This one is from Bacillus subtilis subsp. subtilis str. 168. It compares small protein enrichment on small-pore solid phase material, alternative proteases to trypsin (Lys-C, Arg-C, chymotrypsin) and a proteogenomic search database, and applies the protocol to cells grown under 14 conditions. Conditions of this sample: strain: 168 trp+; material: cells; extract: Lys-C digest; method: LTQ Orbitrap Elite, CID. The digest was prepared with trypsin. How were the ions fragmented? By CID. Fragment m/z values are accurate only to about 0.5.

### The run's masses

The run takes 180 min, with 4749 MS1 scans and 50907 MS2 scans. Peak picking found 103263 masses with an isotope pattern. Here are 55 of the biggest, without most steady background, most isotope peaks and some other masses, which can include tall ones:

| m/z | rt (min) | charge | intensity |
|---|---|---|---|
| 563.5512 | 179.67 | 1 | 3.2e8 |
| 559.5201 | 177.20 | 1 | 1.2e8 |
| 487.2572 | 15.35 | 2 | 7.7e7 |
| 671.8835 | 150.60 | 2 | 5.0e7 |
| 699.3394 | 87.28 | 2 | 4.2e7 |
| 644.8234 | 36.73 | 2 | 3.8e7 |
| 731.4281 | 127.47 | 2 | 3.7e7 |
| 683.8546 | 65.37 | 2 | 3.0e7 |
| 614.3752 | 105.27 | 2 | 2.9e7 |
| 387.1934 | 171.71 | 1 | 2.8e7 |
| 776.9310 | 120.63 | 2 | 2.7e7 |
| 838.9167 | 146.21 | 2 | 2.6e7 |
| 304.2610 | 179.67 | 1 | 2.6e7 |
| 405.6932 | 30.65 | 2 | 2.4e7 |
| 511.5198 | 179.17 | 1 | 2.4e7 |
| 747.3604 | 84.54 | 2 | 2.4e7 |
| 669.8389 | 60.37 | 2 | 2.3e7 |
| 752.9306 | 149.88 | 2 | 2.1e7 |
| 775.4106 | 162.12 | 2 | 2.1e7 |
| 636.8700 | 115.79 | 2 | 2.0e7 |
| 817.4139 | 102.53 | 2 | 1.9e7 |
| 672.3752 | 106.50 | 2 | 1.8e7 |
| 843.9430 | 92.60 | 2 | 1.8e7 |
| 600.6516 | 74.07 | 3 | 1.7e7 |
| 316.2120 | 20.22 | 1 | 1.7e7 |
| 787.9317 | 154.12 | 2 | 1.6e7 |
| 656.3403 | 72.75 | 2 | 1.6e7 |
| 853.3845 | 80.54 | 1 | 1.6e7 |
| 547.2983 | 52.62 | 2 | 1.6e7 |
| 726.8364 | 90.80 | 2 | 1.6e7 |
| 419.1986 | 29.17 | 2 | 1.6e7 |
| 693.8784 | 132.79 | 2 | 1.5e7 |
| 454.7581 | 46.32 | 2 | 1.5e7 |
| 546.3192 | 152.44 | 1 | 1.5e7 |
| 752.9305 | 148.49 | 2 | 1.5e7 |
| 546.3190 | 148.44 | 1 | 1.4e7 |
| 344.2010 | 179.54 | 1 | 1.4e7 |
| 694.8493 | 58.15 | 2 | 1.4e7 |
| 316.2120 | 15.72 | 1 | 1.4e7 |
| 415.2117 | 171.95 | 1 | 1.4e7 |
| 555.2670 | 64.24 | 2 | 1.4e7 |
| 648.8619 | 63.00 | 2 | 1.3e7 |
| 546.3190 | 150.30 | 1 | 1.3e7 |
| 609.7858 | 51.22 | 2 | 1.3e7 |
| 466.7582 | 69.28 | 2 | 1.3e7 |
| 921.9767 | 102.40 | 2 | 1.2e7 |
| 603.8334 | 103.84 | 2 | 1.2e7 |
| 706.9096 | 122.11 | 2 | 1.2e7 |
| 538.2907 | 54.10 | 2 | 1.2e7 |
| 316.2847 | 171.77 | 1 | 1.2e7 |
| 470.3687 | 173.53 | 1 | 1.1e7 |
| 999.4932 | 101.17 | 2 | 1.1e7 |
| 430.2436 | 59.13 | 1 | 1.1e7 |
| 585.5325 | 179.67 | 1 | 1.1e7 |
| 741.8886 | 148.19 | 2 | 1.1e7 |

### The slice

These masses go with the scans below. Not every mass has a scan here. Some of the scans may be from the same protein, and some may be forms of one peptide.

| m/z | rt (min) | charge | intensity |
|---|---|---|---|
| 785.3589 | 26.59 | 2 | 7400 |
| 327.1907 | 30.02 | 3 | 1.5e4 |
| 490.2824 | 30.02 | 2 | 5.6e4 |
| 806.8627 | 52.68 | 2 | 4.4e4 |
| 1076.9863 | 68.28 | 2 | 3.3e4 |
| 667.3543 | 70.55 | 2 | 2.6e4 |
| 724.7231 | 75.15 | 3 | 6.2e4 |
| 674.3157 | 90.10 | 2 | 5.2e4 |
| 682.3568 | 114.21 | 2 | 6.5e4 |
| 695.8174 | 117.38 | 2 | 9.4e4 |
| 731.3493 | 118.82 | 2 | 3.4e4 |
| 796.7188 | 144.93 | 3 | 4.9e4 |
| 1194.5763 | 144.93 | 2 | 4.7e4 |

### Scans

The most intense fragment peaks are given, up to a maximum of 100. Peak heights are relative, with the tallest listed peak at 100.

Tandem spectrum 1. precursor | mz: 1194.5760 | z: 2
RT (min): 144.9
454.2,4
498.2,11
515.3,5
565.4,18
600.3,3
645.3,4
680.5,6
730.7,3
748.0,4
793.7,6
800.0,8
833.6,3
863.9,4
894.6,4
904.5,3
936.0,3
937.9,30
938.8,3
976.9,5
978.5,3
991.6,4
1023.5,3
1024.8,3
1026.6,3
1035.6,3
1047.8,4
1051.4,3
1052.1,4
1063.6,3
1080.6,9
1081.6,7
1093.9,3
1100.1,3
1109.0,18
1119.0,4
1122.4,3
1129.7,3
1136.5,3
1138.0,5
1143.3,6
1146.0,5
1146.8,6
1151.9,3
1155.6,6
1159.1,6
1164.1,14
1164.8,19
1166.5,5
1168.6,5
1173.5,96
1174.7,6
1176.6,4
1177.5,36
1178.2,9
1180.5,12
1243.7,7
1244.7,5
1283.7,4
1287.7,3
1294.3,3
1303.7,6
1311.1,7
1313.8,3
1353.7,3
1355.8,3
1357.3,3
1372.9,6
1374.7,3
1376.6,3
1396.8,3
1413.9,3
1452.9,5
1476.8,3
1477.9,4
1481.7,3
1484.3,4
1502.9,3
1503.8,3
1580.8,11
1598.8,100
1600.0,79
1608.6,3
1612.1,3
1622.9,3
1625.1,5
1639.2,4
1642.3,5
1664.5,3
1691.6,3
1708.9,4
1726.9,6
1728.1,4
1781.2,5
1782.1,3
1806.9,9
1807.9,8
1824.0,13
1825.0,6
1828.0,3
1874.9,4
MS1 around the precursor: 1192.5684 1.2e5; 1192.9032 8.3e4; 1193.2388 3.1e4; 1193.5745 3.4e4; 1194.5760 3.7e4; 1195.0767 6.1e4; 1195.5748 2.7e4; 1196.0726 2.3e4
Annotation: {"565.4": "y_5", "680.5": "y_6 +D", "793.7": "y_7 +I", "894.6": "y_8 +T", "1080.6": "y_9 +W", "1243.7": "y_10 +Y", "1598.8": "y_13 +PEE", "1726.9": "y_14 +K", "937.9": "y_15++ +F", "1052.1": "y_17++ +ND", "1109.0": "y_18++ +I", "515.3": "b_4", "1824.0": "b_14", "1063.6": "y_9-NH3", "1355.8": "y_11-NH3", "1580.8": "y_13-H2O", "498.2": "b_4-NH3", "645.3": "b_5-NH3", "1806.9": "b_14-NH3", "1081.6": "y_9 isotope", "1244.7": "y_10 isotope", "1600.0": "y_13 isotope", "1807.9": "b_14-NH3 isotope", "1825.0": "b_14 isotope"}
Ranked matches:
  (carb)-EINDFKPEEYWTIDGTFLK (high)

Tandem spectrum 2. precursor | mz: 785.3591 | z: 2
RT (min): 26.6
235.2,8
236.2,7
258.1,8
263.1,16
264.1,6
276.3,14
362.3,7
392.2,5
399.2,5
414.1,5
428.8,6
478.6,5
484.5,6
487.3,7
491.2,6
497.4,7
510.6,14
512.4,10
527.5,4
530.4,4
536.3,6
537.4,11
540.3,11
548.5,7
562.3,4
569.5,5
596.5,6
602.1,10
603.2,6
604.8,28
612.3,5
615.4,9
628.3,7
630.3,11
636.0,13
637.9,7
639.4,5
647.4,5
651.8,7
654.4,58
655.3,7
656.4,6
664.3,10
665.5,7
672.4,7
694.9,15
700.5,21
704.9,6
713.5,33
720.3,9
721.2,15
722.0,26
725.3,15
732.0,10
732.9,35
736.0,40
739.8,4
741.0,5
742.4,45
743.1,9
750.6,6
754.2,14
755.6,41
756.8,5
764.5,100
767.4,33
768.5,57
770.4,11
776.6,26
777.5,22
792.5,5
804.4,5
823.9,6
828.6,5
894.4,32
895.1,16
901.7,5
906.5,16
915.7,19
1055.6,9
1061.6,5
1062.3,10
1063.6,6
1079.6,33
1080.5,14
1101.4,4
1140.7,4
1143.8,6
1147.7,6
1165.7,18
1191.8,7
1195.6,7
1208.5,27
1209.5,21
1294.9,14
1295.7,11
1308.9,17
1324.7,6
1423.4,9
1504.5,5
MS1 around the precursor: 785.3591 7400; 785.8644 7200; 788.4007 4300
Annotation: {"276.3": "y_2 +EK", "536.3": "y_4 +ME", "664.3": "y_5 +Q", "894.4": "y_7 +DD", "1079.6": "y_9 +GK", "540.3": "y_9++", "1208.5": "y_10 +E", "604.8": "y_10++", "654.4": "y_11++ +V", "736.0": "y_12++ +Y", "263.1": "b_2 +VY", "362.3": "b_3 +V", "491.2": "b_4 +E", "548.5": "b_5 +G", "906.5": "b_8 +KDD", "1165.7": "b_10 +QM", "1294.9": "b_11 +E", "1423.4": "b_12 +E", "258.1": "y_2-H2O", "647.4": "y_5-NH3", "1061.6": "y_9-H2O", "530.4": "b_5-H2O", "235.2": "a_2", "776.6": "prec-H2O++", "1080.5": "y_9 isotope", "1209.5": "y_10 isotope", "1295.7": "b_11 isotope"}
Ranked matches:
  VYVEGKDDQMEEK (very high)

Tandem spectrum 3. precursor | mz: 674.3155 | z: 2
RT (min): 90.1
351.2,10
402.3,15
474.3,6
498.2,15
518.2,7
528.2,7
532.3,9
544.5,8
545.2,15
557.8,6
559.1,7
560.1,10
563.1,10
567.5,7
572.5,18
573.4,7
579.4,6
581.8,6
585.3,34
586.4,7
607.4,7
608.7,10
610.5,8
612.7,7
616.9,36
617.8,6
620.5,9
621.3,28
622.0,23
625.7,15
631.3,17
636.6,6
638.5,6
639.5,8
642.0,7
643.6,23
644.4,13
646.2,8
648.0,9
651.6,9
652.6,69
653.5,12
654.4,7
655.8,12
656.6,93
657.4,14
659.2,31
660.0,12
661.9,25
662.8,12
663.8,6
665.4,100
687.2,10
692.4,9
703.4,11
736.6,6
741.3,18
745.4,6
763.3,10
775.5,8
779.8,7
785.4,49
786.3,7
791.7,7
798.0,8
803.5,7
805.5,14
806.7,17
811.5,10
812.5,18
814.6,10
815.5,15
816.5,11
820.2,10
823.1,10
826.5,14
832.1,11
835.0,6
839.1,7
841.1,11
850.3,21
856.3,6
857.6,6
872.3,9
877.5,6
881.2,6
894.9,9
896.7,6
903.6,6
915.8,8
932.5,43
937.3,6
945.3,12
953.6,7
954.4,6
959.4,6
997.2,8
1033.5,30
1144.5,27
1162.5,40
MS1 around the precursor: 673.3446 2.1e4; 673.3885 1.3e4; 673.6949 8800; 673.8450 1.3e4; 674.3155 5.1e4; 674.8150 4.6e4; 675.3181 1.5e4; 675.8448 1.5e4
Annotation: {"351.2": "y_3 +FGK", "498.2": "y_4 +F", "585.3": "y_5 +S", "656.6": "y_6 +A", "785.4": "y_7 +E", "932.5": "y_8 +F", "1033.5": "y_9 +T", "1162.5": "y_10 +E", "563.1": "b_5", "692.4": "b_6 +E", "763.3": "b_7 +A", "850.3": "b_8 +S", "1144.5": "b_10 +FF", "545.2": "b_5-H2O", "745.4": "b_7-H2O", "665.4": "prec-H2O++", "586.4": "y_5 isotope", "786.3": "y_7 isotope"}
Ranked matches:
  GQETFEASFFGK (very high)

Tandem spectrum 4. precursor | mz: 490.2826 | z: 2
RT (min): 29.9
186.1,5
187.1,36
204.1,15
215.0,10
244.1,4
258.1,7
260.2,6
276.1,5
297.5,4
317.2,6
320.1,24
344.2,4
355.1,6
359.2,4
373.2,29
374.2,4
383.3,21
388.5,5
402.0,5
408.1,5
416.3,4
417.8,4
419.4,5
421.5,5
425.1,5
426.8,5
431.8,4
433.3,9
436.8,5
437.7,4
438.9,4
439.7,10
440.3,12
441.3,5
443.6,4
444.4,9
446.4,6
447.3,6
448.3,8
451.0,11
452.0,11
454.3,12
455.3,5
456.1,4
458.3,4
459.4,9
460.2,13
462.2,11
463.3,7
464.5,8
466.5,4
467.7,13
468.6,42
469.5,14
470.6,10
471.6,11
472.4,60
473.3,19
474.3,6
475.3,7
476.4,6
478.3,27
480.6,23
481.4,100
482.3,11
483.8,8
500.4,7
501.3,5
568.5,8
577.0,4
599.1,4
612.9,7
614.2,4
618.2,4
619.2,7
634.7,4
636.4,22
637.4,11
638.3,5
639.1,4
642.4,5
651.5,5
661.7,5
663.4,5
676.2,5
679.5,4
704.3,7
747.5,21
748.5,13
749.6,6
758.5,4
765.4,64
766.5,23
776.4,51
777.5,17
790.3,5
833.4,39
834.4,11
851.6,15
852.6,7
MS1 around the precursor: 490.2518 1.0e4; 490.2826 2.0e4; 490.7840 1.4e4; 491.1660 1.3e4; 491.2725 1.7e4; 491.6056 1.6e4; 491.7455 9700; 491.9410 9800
Annotation: {"204.1": "y_2 +GK", "317.2": "y_3 +L", "636.4": "y_5 +RY", "765.4": "y_6 +E", "383.3": "y_6++", "344.2": "b_3 +TIE", "663.4": "b_5 +RY", "776.4": "b_6 +L", "833.4": "b_7 +G", "186.1": "y_2-H2O", "747.5": "y_6-H2O", "758.5": "b_6-H2O", "187.1": "a_2", "481.4": "prec-H2O++", "637.4": "y_5 isotope", "748.5": "y_6-H2O isotope", "766.5": "y_6 isotope", "777.5": "b_6 isotope", "834.4": "b_7 isotope"}
Ranked matches:
  TIERYLGK (very high)

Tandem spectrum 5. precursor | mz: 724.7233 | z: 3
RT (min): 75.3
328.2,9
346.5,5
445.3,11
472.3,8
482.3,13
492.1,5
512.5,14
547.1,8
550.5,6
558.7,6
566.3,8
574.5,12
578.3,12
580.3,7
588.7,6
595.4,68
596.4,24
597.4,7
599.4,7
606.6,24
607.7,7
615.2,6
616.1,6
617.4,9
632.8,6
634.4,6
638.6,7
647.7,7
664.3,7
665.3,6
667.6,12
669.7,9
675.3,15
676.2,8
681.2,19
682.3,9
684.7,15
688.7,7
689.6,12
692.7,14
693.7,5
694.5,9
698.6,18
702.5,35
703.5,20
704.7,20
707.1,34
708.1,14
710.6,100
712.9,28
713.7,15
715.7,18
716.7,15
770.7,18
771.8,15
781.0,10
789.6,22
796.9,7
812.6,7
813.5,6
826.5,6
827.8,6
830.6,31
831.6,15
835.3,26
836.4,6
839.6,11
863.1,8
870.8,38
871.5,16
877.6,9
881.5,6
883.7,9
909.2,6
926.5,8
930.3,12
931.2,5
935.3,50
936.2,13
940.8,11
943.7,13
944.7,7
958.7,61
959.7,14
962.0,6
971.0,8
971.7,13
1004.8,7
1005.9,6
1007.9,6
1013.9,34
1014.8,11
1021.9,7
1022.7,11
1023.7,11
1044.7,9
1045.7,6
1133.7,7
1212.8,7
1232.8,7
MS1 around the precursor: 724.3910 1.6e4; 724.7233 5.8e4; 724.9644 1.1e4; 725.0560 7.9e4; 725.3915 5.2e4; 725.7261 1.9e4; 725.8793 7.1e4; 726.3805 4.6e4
Annotation: {"445.3": "y_4", "574.5": "y_5 +E", "702.5": "y_6 +Q", "830.6": "y_7 +Q", "943.7": "y_8 +L", "1044.7": "y_9 +T", "1232.8": "y_11 +TS", "667.6": "y_12++ +T", "789.6": "y_14++ +PF", "930.3": "y_17++ +PAL", "482.3": "b_4", "595.4": "b_5 +L", "839.6": "b_7 +PF", "940.8": "b_8 +T", "935.3": "b_17++", "1013.9": "b_18++ +R", "578.3": "b_5-NH3", "512.5": "b_9-H2O++", "606.6": "b_11-H2O++", "596.4": "b_5 isotope", "703.5": "y_6 isotope", "831.6": "y_7 isotope", "944.7": "y_8 isotope", "1045.7": "y_9 isotope"}
Ranked matches:
  (carb)-RNPALPFTTSTLQQEAARK (moderate)

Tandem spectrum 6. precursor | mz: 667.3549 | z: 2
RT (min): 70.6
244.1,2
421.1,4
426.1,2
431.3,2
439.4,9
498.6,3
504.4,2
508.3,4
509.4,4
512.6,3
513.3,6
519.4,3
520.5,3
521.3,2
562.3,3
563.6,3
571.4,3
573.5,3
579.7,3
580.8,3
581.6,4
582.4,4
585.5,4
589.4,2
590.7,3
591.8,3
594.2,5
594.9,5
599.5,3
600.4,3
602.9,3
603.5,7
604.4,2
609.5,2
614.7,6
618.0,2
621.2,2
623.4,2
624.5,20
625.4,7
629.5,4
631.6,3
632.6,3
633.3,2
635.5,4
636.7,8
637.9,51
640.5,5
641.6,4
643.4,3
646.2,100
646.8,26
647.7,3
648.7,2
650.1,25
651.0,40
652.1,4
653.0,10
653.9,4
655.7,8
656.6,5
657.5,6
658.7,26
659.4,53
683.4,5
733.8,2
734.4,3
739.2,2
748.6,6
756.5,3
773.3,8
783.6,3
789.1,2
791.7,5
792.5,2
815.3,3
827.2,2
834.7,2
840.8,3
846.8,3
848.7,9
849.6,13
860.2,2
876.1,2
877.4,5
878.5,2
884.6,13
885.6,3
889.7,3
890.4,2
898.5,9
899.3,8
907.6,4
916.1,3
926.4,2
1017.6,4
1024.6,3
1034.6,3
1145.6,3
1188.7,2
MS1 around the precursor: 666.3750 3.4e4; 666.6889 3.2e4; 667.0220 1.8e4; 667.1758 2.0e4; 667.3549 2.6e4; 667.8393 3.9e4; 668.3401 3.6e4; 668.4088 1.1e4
Annotation: nothing assigned
Ranked matches: no reliable match

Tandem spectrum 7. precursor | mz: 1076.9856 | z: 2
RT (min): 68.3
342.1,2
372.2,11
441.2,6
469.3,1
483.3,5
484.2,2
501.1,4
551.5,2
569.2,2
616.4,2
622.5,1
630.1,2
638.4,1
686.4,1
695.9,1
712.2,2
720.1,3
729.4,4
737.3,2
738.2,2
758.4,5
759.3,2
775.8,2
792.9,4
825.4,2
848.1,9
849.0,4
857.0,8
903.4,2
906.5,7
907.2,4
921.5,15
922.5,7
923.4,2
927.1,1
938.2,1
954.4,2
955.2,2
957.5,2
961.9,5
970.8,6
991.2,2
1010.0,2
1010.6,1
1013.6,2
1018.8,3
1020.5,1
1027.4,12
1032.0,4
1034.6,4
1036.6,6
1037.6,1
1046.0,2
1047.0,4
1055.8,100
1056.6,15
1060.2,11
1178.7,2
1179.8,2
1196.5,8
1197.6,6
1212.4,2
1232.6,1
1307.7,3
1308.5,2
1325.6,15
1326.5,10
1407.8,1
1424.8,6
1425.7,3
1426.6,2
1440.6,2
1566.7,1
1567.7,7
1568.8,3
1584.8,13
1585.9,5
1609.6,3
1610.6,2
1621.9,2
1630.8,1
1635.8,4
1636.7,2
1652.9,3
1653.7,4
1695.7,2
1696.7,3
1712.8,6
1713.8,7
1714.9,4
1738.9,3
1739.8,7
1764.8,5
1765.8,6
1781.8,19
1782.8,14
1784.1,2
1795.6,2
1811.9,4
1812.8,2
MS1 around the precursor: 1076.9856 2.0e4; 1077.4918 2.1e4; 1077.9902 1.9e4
Annotation: {"372.2": "y_3 +PQK", "758.4": "y_6 +KEE", "921.5": "y_7 +Y", "1036.6": "y_8 +D", "1196.5": "y_9 +C(cam)", "1325.6": "y_10 +E", "1424.8": "y_11 +V", "1584.8": "y_12 +C(cam)", "792.9": "y_12++", "1712.8": "y_13 +Q", "857.0": "y_13++", "1811.9": "y_14 +V", "906.5": "y_14++", "1027.4": "y_16++ +IQ", "342.1": "b_3 +(carb)-GIQ", "441.2": "b_4 +V", "729.4": "b_6 +QC(cam)", "957.5": "b_8 +VE", "1652.9": "b_13", "1781.8": "b_14 +E", "483.3": "y_4-H2O", "1307.7": "y_10-H2O", "1567.7": "y_12-NH3", "1695.7": "y_13-NH3", "848.1": "y_13-H2O++", "712.2": "b_6-NH3", "1635.8": "b_13-NH3", "1764.8": "b_14-NH3", "759.3": "y_6 isotope", "922.5": "y_7 isotope", "1037.6": "y_8 isotope", "1197.6": "y_9 isotope", "1326.5": "y_10 isotope", "1425.7": "y_11 isotope", "1568.8": "y_12-NH3 isotope", "1585.9": "y_12 isotope", "1636.7": "b_13-NH3 isotope", "1653.7": "b_13 isotope", "1713.8": "y_13 isotope", "1765.8": "b_14-NH3 isotope", "1782.8": "b_14 isotope", "1812.8": "y_14 isotope"}
Ranked matches:
  (carb)-GIQVQC(cam)VEC(cam)DYKEEPQK (high)

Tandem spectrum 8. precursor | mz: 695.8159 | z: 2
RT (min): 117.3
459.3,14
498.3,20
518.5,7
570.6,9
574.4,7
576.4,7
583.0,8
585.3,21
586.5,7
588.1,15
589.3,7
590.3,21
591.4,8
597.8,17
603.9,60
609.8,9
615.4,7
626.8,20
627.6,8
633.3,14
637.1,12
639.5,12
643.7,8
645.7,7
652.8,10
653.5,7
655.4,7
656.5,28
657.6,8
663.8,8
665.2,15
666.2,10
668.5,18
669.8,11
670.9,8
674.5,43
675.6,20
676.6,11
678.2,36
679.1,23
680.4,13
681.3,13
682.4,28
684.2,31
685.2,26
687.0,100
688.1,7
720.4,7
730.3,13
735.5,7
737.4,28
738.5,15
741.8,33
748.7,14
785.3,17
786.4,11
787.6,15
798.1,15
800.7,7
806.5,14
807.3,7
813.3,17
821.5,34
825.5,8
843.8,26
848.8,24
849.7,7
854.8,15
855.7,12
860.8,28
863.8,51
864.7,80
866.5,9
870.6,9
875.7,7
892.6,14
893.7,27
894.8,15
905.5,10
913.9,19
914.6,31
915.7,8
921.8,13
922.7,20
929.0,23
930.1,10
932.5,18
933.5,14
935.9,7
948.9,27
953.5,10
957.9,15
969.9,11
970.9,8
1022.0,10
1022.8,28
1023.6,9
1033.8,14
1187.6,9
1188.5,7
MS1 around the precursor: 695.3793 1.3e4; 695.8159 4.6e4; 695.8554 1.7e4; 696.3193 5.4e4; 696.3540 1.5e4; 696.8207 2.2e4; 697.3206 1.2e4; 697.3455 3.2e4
Compared with scan 3, the neutral mass is about 43.00 Da heavier. Shared peaks include scan 3's y_4, y_5, y_6, y_7, y_8 and y_9. Moved by the same mass: scan 3's b_6 to 735.5, b_7 to 806.5, b_10 to 1187.6.
Annotation: {"498.3": "y_4", "585.3": "y_5 +S", "656.5": "y_6 +A", "785.3": "y_7 +E", "932.5": "y_8 +F", "1033.8": "y_9 +T", "459.3": "b_4", "735.5": "b_6 +FE", "806.5": "b_7 +A", "1187.6": "b_10 +SFF", "875.7": "b_8-H2O", "687.0": "prec-H2O++", "586.5": "y_5 isotope", "657.6": "y_6 isotope", "786.4": "y_7 isotope", "807.3": "b_7 isotope", "933.5": "y_8 isotope", "1188.5": "b_10 isotope"}
Ranked matches:
  (carb)-GQETFEASFFGK (high)

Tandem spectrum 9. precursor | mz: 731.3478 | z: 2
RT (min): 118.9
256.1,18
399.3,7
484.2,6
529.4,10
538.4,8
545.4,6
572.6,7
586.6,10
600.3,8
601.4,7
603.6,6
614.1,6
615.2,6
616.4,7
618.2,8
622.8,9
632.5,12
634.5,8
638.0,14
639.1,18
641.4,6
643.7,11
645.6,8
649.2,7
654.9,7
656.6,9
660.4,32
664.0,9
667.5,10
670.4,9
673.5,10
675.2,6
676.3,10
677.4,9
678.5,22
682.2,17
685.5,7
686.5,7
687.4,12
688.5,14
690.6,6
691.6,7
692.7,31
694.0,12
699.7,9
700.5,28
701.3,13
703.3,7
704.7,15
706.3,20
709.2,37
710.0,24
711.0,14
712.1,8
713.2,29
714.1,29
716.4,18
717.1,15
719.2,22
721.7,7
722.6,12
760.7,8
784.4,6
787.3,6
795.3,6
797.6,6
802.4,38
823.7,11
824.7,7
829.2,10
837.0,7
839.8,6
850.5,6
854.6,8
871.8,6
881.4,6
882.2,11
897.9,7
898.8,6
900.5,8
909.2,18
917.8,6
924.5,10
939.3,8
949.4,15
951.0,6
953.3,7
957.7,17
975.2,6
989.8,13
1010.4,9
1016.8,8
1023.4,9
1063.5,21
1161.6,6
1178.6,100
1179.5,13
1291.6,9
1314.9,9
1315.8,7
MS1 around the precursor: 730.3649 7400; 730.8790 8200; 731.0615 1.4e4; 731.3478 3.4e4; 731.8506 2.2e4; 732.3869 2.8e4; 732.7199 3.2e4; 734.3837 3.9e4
Annotation: {"538.4": "y_4", "802.4": "y_6 +YT", "949.4": "y_7 +F", "1063.5": "y_8 +N", "1178.6": "y_9 +D", "1291.6": "y_10 +I", "399.3": "b_3 +(cam)-IID", "660.4": "b_5 +NF", "924.5": "b_7 +YT", "784.4": "y_6-H2O", "1161.6": "y_9-NH3", "722.6": "prec-H2O++", "1179.5": "y_9 isotope"}
Ranked matches:
  (cam)-IIDNFYTDFEK (moderate)

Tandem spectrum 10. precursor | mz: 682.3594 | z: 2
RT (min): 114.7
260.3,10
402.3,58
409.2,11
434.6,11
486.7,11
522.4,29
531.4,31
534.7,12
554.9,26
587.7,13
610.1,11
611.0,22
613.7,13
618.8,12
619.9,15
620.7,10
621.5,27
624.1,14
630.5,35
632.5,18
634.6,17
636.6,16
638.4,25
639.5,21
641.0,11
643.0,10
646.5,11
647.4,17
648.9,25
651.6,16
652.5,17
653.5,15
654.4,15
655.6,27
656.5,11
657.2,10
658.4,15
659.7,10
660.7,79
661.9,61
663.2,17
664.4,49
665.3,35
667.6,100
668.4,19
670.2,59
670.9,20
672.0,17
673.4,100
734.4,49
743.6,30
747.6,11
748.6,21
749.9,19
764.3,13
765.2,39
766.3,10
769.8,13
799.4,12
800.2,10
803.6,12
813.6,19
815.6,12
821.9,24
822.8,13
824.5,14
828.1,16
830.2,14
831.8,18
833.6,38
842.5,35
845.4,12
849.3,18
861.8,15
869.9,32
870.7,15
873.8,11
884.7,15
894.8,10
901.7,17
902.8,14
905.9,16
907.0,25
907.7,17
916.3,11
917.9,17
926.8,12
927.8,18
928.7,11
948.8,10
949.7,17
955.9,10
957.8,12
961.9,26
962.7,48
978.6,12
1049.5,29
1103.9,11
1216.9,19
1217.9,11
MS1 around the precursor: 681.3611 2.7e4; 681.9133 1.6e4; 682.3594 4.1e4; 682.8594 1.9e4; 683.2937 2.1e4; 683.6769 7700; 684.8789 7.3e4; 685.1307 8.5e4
Annotation: {"402.3": "y_4", "531.4": "y_5 +E", "630.5": "y_6 +V", "743.6": "y_7 +I", "842.5": "y_8 +V", "409.2": "b_3 +(carb)-SDY", "522.4": "b_4 +L", "621.5": "b_5 +V", "734.4": "b_6 +I", "833.6": "b_7 +V", "962.7": "b_8 +E", "1049.5": "b_9 +S", "815.6": "b_7-H2O", "673.4": "prec-H2O++"}
Ranked matches:
  (carb)-SDYLVIVESPAK (high)

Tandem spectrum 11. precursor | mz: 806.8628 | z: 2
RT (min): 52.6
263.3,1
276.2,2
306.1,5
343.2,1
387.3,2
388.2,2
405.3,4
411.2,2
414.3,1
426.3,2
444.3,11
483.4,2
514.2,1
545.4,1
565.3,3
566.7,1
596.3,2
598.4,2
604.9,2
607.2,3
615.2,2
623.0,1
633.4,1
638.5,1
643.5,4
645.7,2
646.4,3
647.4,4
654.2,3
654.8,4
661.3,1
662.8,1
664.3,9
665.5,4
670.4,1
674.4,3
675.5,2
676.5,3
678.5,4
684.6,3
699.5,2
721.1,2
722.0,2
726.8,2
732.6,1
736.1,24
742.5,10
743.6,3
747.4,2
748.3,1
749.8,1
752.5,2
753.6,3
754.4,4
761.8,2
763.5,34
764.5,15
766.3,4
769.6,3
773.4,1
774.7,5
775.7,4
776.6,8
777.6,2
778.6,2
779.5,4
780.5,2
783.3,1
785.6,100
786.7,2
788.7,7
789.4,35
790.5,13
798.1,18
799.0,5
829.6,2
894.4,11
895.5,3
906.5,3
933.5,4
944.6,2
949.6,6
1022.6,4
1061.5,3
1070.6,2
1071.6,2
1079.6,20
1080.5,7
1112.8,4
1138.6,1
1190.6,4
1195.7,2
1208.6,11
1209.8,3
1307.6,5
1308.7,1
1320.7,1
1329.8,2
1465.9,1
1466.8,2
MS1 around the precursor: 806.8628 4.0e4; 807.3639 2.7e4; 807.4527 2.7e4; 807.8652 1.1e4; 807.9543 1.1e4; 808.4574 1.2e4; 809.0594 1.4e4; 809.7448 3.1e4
Relative to scan 2, this peptide measures about 43.01 Da heavier. The peaks in common include scan 2's y_5, y_7, y_9 and y_12++. Shifted by that mass: scan 2's b_2 to 306.1, b_8 to 949.6.
Annotation: {"664.3": "y_5", "779.5": "y_6 +D", "894.4": "y_7 +D", "1022.6": "y_8 +K", "1079.6": "y_9 +G", "1307.6": "y_11 +VE", "736.1": "y_12++ +Y", "306.1": "b_2 +(carb)-VY", "949.6": "b_8", "646.4": "y_5-H2O", "647.4": "y_5-NH3", "1061.5": "y_9-H2O", "1208.6": "y_10 or b_10", "798.1": "prec-H2O++", "665.5": "y_5 isotope", "780.5": "y_6 isotope", "895.5": "y_7 isotope", "1080.5": "y_9 isotope", "1308.7": "y_11 isotope"}
Ranked matches:
  (carb)-VYVEGKDDQMEEK (high)

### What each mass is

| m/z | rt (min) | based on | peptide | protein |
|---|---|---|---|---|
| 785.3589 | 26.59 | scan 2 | VYVEGKDDQMEEK | topA |
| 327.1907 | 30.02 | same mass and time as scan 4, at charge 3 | TIERYLGK | topA |
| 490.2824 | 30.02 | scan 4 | TIERYLGK | topA |
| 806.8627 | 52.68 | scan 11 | (carb)-VYVEGKDDQMEEK | topA |
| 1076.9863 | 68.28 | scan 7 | (carb)-GIQVQC(cam)VEC(cam)DYKEEPQK | topA |
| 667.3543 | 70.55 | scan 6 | unassigned | - |
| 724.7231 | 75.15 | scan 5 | (carb)-RNPALPFTTSTLQQEAARK (uncertain) | topA, if the peptide is right |
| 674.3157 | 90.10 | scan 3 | GQETFEASFFGK | topA |
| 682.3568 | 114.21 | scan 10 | (carb)-SDYLVIVESPAK | topA |
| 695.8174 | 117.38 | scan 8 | (carb)-GQETFEASFFGK | topA |
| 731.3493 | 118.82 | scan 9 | (cam)-IIDNFYTDFEK (uncertain) | topA, if the peptide is right |
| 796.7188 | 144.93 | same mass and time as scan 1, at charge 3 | (carb)-EINDFKPEEYWTIDGTFLK | topA |
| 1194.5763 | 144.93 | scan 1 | (carb)-EINDFKPEEYWTIDGTFLK | topA |

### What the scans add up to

- Scans 1, 2, 3, 4, 7, 8, 10 and 11: 6 peptides of DNA topoisomerase 1 (topA, P39814). These scans cover residues 2-13, 16-23, 181-211, 417-429 and 675-691 of its 691 residues. Scans 5 and 9 may belong here too.